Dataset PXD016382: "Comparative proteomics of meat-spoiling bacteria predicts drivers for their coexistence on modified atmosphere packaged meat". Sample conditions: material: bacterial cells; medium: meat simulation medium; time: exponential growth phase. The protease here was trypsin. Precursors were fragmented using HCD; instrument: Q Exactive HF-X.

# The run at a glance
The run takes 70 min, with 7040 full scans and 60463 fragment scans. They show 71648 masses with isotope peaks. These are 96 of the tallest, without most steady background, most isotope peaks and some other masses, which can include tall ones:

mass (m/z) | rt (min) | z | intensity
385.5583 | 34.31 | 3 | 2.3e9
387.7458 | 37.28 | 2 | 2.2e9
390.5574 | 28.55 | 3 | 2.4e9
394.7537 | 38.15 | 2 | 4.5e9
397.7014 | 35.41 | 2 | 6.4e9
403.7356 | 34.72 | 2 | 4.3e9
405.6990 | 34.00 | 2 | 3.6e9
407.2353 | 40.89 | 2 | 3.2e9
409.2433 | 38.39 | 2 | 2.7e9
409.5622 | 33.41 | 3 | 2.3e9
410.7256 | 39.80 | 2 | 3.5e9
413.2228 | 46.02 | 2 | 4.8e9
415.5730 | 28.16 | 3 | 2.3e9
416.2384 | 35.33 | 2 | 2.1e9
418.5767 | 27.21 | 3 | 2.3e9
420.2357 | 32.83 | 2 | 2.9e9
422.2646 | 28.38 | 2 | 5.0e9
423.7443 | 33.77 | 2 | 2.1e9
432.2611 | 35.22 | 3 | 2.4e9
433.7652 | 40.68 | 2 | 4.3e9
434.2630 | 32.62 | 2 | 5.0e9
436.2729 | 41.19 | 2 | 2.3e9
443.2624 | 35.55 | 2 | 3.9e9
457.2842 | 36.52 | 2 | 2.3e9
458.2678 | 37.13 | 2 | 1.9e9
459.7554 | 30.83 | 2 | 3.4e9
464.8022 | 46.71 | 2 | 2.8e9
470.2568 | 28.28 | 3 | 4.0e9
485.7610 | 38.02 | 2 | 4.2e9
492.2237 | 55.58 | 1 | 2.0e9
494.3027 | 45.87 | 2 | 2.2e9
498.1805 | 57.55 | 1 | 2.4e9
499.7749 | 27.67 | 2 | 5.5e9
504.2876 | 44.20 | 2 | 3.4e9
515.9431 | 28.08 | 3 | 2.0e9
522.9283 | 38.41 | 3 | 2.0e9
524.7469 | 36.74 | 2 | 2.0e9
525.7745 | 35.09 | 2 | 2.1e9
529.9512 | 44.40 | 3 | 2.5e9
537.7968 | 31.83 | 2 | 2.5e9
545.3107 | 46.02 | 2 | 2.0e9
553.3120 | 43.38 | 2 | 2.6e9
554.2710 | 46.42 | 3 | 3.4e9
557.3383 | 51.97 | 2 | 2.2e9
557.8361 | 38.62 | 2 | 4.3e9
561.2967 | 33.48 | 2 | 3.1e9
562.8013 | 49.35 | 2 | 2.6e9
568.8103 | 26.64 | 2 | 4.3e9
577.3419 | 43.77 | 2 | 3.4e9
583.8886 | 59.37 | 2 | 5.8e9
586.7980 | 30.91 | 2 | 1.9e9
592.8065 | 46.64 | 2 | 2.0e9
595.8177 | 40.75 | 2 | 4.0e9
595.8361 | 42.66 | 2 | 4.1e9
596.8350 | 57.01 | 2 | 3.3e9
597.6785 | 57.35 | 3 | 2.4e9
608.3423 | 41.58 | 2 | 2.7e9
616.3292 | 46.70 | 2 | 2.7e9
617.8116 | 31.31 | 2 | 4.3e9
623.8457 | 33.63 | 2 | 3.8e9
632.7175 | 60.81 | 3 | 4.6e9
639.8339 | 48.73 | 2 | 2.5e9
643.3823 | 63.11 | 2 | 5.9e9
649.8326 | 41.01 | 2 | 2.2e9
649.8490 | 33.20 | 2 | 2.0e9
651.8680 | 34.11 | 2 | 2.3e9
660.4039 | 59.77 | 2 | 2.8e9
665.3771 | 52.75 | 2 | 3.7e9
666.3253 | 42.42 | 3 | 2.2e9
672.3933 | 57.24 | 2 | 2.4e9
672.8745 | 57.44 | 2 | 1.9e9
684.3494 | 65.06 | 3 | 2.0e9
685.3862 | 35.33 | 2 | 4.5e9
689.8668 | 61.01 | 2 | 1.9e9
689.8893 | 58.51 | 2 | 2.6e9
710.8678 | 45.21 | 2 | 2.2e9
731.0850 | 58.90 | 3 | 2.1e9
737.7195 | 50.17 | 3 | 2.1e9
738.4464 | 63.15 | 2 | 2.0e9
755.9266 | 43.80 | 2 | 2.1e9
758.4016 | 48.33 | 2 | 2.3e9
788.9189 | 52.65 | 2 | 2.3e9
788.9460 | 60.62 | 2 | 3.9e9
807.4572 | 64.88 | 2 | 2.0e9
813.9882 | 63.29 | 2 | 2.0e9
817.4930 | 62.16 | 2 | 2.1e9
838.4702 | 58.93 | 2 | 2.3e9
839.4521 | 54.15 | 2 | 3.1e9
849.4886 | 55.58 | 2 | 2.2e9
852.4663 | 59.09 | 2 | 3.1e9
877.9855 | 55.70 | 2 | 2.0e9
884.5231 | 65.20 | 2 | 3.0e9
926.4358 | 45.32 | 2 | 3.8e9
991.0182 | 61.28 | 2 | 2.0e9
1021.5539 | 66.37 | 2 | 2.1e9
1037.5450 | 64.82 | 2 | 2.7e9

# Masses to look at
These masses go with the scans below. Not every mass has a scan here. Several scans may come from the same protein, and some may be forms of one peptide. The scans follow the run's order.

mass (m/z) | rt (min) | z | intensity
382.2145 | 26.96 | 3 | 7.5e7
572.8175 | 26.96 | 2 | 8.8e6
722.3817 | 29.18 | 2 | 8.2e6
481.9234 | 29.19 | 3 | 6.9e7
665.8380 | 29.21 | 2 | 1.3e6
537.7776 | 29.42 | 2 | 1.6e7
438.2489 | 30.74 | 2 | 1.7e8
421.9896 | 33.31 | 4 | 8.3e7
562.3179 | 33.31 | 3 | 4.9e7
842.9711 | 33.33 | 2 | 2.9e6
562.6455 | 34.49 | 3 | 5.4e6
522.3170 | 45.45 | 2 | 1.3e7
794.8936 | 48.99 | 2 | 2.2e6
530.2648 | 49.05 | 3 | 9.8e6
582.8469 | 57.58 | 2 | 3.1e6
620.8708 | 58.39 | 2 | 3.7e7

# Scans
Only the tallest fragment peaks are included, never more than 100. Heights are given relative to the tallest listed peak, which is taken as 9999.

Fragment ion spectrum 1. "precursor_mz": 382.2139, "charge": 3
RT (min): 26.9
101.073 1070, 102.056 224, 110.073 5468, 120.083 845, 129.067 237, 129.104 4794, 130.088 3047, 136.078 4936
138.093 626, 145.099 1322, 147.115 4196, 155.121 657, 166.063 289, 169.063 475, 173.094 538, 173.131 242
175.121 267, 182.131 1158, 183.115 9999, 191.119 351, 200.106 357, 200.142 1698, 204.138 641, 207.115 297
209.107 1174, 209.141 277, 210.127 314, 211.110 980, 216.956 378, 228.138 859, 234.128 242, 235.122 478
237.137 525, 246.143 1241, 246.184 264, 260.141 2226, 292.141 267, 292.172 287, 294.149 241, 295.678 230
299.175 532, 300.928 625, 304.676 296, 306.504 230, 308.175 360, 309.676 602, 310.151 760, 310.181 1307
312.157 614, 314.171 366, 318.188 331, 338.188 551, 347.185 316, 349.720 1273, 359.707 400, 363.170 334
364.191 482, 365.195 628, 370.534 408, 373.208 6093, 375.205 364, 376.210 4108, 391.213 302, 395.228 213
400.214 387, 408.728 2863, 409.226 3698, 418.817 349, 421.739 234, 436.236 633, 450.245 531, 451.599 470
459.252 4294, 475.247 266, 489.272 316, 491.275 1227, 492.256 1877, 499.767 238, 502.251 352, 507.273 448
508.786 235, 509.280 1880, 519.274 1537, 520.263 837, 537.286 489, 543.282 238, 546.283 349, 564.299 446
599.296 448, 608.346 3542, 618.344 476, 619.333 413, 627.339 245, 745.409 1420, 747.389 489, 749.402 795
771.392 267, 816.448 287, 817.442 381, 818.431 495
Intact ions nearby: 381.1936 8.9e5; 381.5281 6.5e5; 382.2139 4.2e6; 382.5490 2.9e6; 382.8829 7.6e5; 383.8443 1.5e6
ID: QVTAHVQAYK
Match confidence: 99%
Alternatives: nothing close
Explained peaks:
101.07,a1
110.07,imm(H)
129.10,y1-H2O
130.09,y1-NH3
136.08,imm(Y)
145.10,int. TA-CO
147.12,y1
173.09,int. TA
200.11,int. QA
200.14,a2
209.11,int. AH
209.14,int. HV-CO
210.13,b2-H2O
211.11,b2-NH3
228.14,b2
237.14,int. HV
260.14,b5-H2O^2
292.17,y2-H2O
299.18,int. VQA
304.68,y5^2
306.50,y8^3
308.18,int. AHV
309.68,b6-H2O^2
310.18,y2
312.16,b3-NH3
363.17,int. QAY
364.19,y3-NH3
373.21,y6^2
376.21,prec-H2O^3
400.21,y7-NH3^2
408.73,y7^2
409.23,b8-H2O^2
436.24,int. AHVQ
450.25,y8-H2O^2
459.25,y8^2
492.26,y4-NH3
499.77,b9^2
508.79,y9^2
509.28,y4
519.27,b5-H2O
520.26,b5-NH3
537.29,b5
608.35,y5
618.34,b6-H2O
619.33,b6-NH3
745.41,y6
747.39,b7-NH3
816.45,y7
817.44,b8-H2O
818.43,b8-NH3

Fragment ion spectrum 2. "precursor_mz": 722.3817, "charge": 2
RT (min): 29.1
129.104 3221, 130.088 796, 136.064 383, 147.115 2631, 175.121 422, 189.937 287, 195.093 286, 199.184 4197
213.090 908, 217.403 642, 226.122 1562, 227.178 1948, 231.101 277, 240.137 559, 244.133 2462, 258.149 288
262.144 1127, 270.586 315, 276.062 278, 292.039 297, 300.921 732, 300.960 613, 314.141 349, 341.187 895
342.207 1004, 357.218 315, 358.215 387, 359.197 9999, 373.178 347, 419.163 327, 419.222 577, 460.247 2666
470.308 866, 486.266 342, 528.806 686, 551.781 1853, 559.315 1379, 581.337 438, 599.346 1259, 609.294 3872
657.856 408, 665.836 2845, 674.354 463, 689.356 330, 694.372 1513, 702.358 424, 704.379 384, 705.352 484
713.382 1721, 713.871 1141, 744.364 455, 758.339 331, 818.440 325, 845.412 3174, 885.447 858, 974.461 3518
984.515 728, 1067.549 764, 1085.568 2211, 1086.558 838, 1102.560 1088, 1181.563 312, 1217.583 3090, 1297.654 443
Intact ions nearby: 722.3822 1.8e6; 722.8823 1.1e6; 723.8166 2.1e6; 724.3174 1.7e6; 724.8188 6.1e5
ID: ILDKEGNDVTPDK
Match confidence: 99%
Alternatives: nothing close
Explained peaks:
129.10,y1-H2O
130.09,y1-NH3
147.12,y1
199.18,a2
213.09,int. PD
227.18,b2
240.14,int. KE-H2O
244.13,y2-H2O
258.15,int. KE
262.14,y2
314.14,int. TPD
341.19,y3-H2O
342.21,b3
357.22,int. LDK
359.20,y3
373.18,int. DKE
460.25,y4
470.31,b4
486.27,int. LDKE
551.78,y10^2
559.32,y5
581.34,b5-H2O
599.35,b5
609.29,y11^2
665.84,y12^2
713.38,prec-H2O^2
713.87,prec-NH3^2
845.41,y8
885.45,b8
974.46,y9
984.52,b9
1067.55,b10-H2O
1085.57,b10
1102.56,y10
1217.58,y11
1297.65,b12

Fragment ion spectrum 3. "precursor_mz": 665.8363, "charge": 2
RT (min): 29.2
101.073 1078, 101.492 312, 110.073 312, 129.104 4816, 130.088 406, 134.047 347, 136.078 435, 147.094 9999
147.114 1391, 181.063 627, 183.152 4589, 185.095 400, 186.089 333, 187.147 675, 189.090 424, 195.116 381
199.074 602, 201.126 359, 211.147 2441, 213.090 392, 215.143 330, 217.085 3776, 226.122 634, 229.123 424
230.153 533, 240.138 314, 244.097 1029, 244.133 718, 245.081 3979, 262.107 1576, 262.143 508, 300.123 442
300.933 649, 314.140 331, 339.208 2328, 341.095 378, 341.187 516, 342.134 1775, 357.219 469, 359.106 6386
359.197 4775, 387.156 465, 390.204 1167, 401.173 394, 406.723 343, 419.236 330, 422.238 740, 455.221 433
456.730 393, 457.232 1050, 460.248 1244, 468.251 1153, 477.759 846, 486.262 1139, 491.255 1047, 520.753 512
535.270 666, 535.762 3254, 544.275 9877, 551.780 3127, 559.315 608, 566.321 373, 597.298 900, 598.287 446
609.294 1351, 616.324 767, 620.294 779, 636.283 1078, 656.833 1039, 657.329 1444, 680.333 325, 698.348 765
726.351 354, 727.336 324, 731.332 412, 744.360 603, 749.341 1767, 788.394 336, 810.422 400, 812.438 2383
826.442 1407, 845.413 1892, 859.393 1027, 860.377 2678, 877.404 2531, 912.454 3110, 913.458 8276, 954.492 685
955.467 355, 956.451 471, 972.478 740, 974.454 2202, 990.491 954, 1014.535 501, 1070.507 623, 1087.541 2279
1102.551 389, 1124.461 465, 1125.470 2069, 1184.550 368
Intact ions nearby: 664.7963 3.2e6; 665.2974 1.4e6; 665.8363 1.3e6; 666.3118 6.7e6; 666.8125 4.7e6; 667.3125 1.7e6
Against scan 2, the neutral mass is about 113.09 Da lighter. The two peak together, so the shorter may have broken off the longer in the ion source. The peaks in common include that scan's y3, y4, y5, y8, y9, y10, y10^2 and y11^2. Shifted by that mass: that scan's b3 to 229.12 (b2 here), b4 to 357.22 (b3 here), b5 to 486.26 (b4 here), b10 to 972.48 (b9 here), b12 to 1184.55 (b11 here).
ID: LDKEGNDVTPDK
Match confidence: 99%
Alternatives: nothing close
Explained peaks:
129.10,y1-H2O
130.09,y1-NH3
147.11,y1
201.13,a2
229.12,b2
244.13,y2-H2O
262.14,y2
314.14,int. TPD
339.21,b3-H2O
341.19,y3-H2O
357.22,b3
359.20,y3
460.25,y4
468.25,b4-H2O
486.26,b4
535.27,b10^2
551.78,y10^2
559.32,y5
609.29,y11^2
656.83,prec-H2O^2
657.33,b6
788.39,y7
845.41,y8
956.45,y9-H2O
972.48,b9
974.45,y9
1102.55,y10
1184.55,b11

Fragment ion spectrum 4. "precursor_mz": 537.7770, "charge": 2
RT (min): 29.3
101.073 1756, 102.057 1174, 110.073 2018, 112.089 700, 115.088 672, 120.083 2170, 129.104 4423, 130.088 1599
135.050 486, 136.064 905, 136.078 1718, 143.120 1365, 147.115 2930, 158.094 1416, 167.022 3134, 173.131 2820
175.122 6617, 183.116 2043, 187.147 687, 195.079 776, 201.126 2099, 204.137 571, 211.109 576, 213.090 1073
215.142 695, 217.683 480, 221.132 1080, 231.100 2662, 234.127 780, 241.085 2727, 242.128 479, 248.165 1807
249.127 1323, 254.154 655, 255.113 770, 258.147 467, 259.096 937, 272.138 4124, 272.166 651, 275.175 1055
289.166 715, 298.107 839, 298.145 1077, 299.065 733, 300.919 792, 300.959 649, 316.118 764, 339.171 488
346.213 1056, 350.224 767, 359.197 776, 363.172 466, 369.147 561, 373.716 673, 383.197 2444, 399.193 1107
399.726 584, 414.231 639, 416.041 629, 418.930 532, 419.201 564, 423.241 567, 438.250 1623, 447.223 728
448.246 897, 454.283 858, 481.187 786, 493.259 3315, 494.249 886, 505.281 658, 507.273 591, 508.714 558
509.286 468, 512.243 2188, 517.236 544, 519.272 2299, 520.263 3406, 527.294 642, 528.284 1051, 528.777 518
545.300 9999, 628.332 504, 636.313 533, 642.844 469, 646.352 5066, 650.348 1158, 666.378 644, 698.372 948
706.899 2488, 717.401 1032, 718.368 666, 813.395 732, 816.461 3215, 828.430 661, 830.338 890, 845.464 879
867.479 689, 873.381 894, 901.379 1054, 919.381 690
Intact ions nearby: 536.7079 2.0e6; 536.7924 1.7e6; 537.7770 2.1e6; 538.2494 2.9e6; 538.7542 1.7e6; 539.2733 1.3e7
ID: EEGLTPAETK
Match confidence: 99%
Alternatives: nothing close
Explained peaks:
102.06,a1
129.10,y1-H2O
130.09,y1-NH3
147.12,y1
231.10,a2
241.09,b2-H2O
248.17,y2
254.15,int. GLT-H2O
259.10,b2
272.17,int. GLT
298.11,b3-H2O
298.15,int. PAE
316.12,b3
359.20,y3-H2O
399.19,int. TPAE
399.73,y8-H2O^2
448.25,y4
512.24,b5-H2O
527.29,y5-H2O
528.78,prec-H2O^2
545.30,y5
628.33,y6-H2O
646.35,y6
816.46,y8

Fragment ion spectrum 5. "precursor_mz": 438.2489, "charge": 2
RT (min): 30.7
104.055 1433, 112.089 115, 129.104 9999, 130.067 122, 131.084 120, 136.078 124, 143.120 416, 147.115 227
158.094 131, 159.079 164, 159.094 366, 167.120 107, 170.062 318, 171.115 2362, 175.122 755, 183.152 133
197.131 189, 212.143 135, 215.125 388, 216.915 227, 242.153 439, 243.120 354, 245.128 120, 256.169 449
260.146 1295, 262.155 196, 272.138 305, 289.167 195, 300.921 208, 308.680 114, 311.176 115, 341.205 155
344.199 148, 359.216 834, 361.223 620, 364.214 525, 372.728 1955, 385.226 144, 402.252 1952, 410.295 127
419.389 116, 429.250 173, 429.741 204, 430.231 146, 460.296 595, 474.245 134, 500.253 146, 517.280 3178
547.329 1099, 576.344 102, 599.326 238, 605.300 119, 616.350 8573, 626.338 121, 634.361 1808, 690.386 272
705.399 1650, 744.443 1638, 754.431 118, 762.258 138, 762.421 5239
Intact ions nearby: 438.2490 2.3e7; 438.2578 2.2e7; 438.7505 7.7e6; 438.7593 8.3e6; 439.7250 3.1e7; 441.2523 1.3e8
ID: MKVDLNR
Match confidence: 99%
Alternatives: nothing close
Explained peaks:
104.06,imm(M)
112.09,imm(R-NH3)
158.09,y1-NH3
175.12,y1
243.12,b2-NH3
260.15,b2
272.14,y2-NH3
289.17,y2
308.68,y5^2
341.21,b3-H2O
359.22,b3
364.21,y6-NH3^2
372.73,y6^2
385.23,y3-NH3
402.25,y3
474.25,b4
500.25,y4-NH3
517.28,y4
599.33,y5-NH3
616.35,y5
744.44,y6

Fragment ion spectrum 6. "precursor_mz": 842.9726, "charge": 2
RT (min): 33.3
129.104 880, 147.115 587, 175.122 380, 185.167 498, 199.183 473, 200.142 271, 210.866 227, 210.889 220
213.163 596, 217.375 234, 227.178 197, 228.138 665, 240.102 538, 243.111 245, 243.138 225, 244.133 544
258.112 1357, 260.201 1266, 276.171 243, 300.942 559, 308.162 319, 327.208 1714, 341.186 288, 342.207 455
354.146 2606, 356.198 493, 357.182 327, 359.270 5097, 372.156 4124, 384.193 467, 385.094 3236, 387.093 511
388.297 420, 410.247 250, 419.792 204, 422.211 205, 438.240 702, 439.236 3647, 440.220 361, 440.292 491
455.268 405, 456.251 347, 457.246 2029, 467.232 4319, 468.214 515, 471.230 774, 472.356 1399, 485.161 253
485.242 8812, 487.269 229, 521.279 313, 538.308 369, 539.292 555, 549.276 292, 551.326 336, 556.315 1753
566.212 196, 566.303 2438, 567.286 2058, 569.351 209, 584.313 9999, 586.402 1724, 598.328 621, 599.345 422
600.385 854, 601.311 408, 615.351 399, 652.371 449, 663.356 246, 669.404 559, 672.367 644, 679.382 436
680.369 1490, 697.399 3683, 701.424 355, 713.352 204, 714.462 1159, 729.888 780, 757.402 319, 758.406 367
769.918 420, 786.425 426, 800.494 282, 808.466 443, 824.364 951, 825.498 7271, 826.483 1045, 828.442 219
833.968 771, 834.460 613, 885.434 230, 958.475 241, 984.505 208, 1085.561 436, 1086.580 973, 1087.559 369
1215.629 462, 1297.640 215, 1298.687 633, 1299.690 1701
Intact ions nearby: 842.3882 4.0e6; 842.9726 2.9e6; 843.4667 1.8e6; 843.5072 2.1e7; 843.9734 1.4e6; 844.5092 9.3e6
Relative to scan 2, the neutral mass is about 241.18 Da heavier. The peaks in common include scan 2's b2, b3, b5, b8, b9, b10, b12 and y1. Moved by the same mass: that scan's y3 to 600.39 (y5 here), y4 to 701.42 (y6 here), y5 to 800.49 (y7 here), y8 to 1086.58 (y10 here), y9 to 1215.63 (y11 here).
ID: ILDKEGNDVTPDKLK
Match confidence: 90%
Alternatives: nothing close
Explained peaks:
129.10,y1-H2O
147.12,y1
199.18,a2
227.18,b2
260.20,y2
342.21,b3
388.30,y3
599.35,b5
600.39,y5
663.36,y12-H2O^2
672.37,y12^2
701.42,y6
729.89,y13^2
769.92,b14^2
786.43,y14^2
800.49,y7
833.97,prec-H2O^2
834.46,prec-NH3^2
885.43,b8
984.51,b9
1085.56,b10
1086.58,y10
1215.63,y11
1297.64,b12

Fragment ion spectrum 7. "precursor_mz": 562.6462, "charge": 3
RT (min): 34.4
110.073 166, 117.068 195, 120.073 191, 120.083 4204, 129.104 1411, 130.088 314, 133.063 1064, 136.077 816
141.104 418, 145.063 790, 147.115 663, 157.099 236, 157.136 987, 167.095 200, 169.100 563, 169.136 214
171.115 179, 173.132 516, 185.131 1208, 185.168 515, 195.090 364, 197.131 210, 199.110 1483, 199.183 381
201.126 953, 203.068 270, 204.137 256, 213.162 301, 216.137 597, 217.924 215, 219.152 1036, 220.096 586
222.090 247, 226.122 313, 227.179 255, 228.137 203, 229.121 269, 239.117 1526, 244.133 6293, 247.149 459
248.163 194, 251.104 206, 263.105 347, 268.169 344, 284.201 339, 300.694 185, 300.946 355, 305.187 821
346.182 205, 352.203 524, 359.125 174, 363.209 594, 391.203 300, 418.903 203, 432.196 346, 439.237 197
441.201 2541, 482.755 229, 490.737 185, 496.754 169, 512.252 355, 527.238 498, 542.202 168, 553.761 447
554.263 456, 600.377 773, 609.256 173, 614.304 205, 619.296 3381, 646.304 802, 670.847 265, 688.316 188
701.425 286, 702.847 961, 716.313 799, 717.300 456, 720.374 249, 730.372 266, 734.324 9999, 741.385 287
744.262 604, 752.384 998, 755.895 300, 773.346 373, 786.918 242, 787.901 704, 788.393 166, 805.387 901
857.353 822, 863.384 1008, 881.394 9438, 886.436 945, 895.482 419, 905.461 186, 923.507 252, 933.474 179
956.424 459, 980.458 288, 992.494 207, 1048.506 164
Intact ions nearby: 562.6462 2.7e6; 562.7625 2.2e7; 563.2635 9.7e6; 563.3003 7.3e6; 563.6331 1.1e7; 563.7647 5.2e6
ID: ILDKEGN(+0.98)DVTPDKLK
Match confidence: 40%
Alternatives: nothing close
Explained peaks:
129.10,y1-H2O
130.09,y1-NH3
147.12,y1
199.18,a2
227.18,b2
300.69,y5^2
600.38,y5
701.43,y6
730.37,y13^2
786.92,y14^2
886.44,b8

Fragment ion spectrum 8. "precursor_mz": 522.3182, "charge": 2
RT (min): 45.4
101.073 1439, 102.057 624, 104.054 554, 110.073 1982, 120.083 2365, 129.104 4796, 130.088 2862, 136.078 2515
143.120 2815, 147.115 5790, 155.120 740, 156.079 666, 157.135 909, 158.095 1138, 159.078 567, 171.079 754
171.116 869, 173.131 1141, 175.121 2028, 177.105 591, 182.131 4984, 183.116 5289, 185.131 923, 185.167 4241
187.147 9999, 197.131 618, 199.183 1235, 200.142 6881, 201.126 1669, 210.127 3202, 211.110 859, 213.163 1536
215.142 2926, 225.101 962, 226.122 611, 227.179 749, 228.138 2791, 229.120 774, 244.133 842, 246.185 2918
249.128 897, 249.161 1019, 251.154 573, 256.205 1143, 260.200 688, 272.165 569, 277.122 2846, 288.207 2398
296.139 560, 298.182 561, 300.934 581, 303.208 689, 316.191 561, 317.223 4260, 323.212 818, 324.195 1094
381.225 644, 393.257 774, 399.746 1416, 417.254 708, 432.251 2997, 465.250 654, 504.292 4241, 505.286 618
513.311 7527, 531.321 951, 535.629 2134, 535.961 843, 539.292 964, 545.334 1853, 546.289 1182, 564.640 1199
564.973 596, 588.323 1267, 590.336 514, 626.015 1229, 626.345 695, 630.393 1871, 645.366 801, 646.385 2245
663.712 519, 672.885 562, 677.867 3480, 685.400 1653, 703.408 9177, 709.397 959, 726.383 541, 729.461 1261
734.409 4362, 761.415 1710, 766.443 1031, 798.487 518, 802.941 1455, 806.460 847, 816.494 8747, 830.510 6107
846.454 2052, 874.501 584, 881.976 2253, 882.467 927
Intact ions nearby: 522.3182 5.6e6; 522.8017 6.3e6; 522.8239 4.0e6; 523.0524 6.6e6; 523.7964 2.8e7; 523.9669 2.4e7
ID: QVLGTIDGLK
Match confidence: 99%
Alternatives: nothing close
Explained peaks:
101.07,a1
129.10,y1-H2O
130.09,y1-NH3
147.12,y1
200.14,a2
210.13,b2-H2O
211.11,b2-NH3
228.14,b2
260.20,y2
272.17,int. LGT
317.22,y3
323.21,b3-H2O
324.20,b3-NH3
399.75,y8-H2O^2
432.25,y4
513.31,prec-H2O^2
545.33,y5
646.39,y6
685.40,y7-H2O
703.41,y7
709.40,b7-H2O
798.49,y8-H2O
816.49,y8

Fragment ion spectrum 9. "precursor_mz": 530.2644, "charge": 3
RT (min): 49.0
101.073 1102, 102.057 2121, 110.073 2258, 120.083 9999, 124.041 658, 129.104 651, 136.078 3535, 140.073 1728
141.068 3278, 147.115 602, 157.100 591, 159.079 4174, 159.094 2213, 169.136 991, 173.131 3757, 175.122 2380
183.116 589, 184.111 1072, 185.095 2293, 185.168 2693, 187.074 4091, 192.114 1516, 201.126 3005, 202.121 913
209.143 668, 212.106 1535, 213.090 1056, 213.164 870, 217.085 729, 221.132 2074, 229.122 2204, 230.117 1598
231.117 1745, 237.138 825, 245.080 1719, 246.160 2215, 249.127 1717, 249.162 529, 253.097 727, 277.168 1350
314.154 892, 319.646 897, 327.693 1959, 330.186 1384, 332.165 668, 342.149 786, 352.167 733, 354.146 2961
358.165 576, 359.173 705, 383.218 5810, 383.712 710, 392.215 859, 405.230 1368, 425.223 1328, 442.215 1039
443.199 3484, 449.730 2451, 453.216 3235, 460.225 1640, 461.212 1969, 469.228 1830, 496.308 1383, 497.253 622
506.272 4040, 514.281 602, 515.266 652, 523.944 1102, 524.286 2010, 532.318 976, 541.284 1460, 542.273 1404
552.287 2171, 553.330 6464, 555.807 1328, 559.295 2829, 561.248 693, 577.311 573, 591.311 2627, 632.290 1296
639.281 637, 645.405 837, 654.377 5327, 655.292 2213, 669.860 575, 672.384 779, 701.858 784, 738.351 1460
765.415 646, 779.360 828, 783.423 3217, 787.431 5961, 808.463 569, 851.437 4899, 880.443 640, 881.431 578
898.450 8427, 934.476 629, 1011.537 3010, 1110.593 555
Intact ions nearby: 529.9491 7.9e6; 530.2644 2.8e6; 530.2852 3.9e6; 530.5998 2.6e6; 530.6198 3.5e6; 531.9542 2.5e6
ID: GEVTDHVPVWFM(+15.99)R
Match confidence: 98%
Alternatives: nothing close
Explained peaks:
102.06,imm(E)
110.07,imm(H)
120.08,imm(F)
159.08,a2
159.09,imm(W)
175.12,y1
187.07,b2
319.65,y4-NH3^2
352.17,int. DHV
354.15,int. TDH
405.23,y3-CH4SO
453.22,int. VTDH
469.23,y3
591.31,y4-CH4SO
639.28,b6
669.86,y11-CH4SO^2
701.86,y11^2
738.35,b7
787.43,y6-CH4SO
851.44,y6
934.48,b9

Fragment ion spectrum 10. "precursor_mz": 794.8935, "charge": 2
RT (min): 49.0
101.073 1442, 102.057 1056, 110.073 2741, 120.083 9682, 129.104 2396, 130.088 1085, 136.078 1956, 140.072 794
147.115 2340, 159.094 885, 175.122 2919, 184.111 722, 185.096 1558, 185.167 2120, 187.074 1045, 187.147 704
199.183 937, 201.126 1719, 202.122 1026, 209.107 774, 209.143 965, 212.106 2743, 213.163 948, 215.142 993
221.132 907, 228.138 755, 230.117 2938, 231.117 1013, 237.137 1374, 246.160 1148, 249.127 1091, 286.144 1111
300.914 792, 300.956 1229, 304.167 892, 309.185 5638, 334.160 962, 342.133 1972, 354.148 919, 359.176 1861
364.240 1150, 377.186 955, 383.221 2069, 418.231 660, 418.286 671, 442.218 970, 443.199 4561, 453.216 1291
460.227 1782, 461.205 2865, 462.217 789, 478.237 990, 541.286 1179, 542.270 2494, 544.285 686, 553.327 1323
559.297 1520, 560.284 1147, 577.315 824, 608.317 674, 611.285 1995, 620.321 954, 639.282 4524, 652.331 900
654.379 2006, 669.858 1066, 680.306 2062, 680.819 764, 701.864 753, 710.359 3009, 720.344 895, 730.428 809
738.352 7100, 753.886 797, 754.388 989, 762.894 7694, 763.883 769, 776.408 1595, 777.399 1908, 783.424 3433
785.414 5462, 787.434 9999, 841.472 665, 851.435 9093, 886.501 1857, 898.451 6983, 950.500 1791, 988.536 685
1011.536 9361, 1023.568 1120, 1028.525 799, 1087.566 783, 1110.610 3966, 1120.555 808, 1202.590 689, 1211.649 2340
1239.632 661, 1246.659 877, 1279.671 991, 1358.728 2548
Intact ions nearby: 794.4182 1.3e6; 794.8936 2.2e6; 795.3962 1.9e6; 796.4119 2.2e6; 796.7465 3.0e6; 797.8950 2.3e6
The same neutral mass as scan 9, at another charge and at about the same time. Recurring here: scan 9's b2, b6, b7, y1, y6 and y11^2.
ID: GEVTDHVPVWFM(+15.99)R
Match confidence: 99%
Alternatives: nothing close
Explained peaks:
102.06,imm(E)
110.07,imm(H)
120.08,imm(F)
159.09,imm(W)
175.12,y1
187.07,b2
286.14,b3
354.15,int. TDH
453.22,int. VTDH
544.29,y8^2
611.29,a6
620.32,y10-CH4SO^2
639.28,b6
652.33,y10^2
669.86,y11-CH4SO^2
701.86,y11^2
710.36,a7
720.34,b7-H2O
738.35,b7
754.39,y5
762.89,prec-CH4SO^2
787.43,y6-CH4SO
851.44,y6
886.50,y7-CH4SO
950.50,y7
1023.57,y8-CH4SO
1087.57,y8
1120.56,b10
1202.59,y9

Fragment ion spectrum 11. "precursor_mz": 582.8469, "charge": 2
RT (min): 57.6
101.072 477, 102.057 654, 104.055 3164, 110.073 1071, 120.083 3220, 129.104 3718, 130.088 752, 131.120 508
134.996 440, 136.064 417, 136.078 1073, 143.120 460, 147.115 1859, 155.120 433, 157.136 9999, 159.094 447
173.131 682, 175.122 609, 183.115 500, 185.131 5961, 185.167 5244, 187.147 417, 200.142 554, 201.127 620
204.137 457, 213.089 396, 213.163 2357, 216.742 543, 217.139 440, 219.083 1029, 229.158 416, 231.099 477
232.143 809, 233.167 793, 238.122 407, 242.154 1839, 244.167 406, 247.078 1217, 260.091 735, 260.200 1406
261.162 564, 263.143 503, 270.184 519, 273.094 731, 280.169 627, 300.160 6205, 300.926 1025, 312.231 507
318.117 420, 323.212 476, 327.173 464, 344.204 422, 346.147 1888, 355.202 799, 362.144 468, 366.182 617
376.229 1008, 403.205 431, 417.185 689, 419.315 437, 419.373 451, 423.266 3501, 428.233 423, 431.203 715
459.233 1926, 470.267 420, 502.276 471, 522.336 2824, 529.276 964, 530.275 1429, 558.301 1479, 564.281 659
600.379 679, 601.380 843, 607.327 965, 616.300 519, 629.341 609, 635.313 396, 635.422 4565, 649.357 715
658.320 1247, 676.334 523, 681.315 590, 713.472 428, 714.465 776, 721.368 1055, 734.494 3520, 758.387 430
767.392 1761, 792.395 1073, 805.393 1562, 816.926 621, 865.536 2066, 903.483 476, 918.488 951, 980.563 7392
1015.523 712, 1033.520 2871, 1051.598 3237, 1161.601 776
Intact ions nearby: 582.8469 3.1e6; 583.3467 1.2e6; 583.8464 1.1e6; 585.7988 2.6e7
ID: LADMVIVYLK
Match confidence: 99%
Alternatives: nothing close
Explained peaks:
104.06,imm(M)
129.10,y1-H2O
130.09,y1-NH3
136.08,imm(Y)
147.12,y1
157.14,a2
185.13,b2
185.17,int. VI-CO
213.16,int. VI
219.08,int. DM-CO
247.08,int. DM
260.20,y2
263.14,int. VY
300.16,b3
312.23,int. VIV
318.12,int. ADM
344.20,int. MVI
346.15,int. DMV
376.23,int. IVY
403.21,a4
417.19,int. ADMV
423.27,y3
431.20,b4
459.23,int. DMVI
502.28,a5
522.34,y4
530.28,b5
635.42,y5
734.49,y6
865.54,y7
980.56,y8
1051.60,y9

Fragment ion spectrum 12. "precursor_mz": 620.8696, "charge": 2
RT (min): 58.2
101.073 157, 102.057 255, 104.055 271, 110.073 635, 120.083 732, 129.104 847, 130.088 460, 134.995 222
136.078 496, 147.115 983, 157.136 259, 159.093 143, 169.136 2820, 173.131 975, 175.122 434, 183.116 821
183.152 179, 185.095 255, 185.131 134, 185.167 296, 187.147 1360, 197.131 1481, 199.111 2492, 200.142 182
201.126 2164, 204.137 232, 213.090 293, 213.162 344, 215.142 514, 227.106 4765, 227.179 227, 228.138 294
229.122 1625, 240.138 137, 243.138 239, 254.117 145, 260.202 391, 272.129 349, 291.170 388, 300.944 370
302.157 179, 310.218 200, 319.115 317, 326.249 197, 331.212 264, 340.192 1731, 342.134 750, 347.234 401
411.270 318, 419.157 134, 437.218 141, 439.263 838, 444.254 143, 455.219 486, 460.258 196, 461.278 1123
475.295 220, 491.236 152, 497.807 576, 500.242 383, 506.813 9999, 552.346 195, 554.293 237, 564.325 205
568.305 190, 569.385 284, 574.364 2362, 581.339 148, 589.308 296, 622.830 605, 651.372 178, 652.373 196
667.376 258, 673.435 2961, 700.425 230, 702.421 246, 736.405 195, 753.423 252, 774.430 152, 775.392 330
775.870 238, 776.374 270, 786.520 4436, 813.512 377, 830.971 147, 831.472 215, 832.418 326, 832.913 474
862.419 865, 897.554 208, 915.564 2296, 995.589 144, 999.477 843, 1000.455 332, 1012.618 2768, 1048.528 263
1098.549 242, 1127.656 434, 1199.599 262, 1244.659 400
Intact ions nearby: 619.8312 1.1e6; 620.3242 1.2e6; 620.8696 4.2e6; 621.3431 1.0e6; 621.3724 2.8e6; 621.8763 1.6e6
ID: IDPELVLNSLK
Match confidence: 99%
Alternatives: nothing close
Explained peaks:
102.06,imm(E)
129.10,y1-H2O
130.09,y1-NH3
147.12,y1
185.10,int. DP-CO
185.17,int. LV-CO
199.11,int. PE-CO
200.14,int. LN-CO
201.13,a2
213.09,int. DP
213.16,int. LV
215.14,int. EL-CO
227.11,int. PE
228.14,int. LN
229.12,b2
243.14,int. EL
260.20,y2
326.25,int. LVL
340.19,int. PEL
342.13,int. DPE
347.23,y3
439.26,int. PELV
444.25,y4-NH3
455.22,b4
461.28,y4
497.81,y9-H2O^2
506.81,y9^2
552.35,int. PELVL
564.33,y10^2
568.31,b5
574.36,y5
667.38,b6
673.44,y6
786.52,y7
897.55,y8-H2O
915.56,y8
995.59,y9-NH3
1012.62,y9
1127.66,y10

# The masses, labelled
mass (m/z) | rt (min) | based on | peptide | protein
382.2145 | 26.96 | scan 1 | QVTAHVQAYK | hemE
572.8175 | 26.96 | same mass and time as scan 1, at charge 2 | QVTAHVQAYK | hemE
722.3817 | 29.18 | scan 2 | ILDKEGNDVTPDK | UPF0291 protein BTBSAS_100005 (A0A1D2LT98)
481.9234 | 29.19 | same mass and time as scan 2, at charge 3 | ILDKEGNDVTPDK | UPF0291 protein BTBSAS_100005 (A0A1D2LT98)
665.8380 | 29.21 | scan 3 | LDKEGNDVTPDK | UPF0291 protein BTBSAS_100005 (A0A1D2LT98)
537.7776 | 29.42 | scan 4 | EEGLTPAETK | UPF0291 protein BTBSAS_100005 (A0A1D2LT98)
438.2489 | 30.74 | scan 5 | MKVDLNR | UPF0291 protein BTBSAS_100005 (A0A1D2LT98)
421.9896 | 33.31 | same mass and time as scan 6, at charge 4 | ILDKEGNDVTPDKLK | UPF0291 protein BTBSAS_100005 (A0A1D2LT98)
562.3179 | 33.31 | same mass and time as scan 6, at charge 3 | ILDKEGNDVTPDKLK | UPF0291 protein BTBSAS_100005 (A0A1D2LT98)
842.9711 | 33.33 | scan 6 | ILDKEGNDVTPDKLK | UPF0291 protein BTBSAS_100005 (A0A1D2LT98)
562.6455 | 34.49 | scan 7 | ILDKEGN(+0.98)DVTPDKLK (only a guess) | UPF0291 protein BTBSAS_100005 (A0A1D2LT98), if the peptide is right
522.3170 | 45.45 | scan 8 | QVLGTIDGLK | UPF0291 protein BTBSAS_100005 (A0A1D2LT98)
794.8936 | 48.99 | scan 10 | GEVTDHVPVWFM(+15.99)R | hemE
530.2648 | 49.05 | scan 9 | GEVTDHVPVWFM(+15.99)R | hemE
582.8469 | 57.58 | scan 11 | LADMVIVYLK | hemE
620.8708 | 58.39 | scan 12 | IDPELVLNSLK | PepSY domain-containing protein (A0A1D2L745)

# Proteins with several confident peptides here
- Scans 1, 9, 10 and 11: 3 peptides of Uroporphyrinogen decarboxylase (hemE, A0A1D2LR59). These scans cover residues 18-30, 186-195 and 336-345 of its 349 residues.
- Scans 2, 3, 4, 5, 6 and 8: 6 peptides of UPF0291 protein BTBSAS_100005 (BTBSAS_100005, A0A1D2LT98). These scans cover residues 1-7, 17-26 and 42-66 of its 86 residues. Scan 7 may belong here too.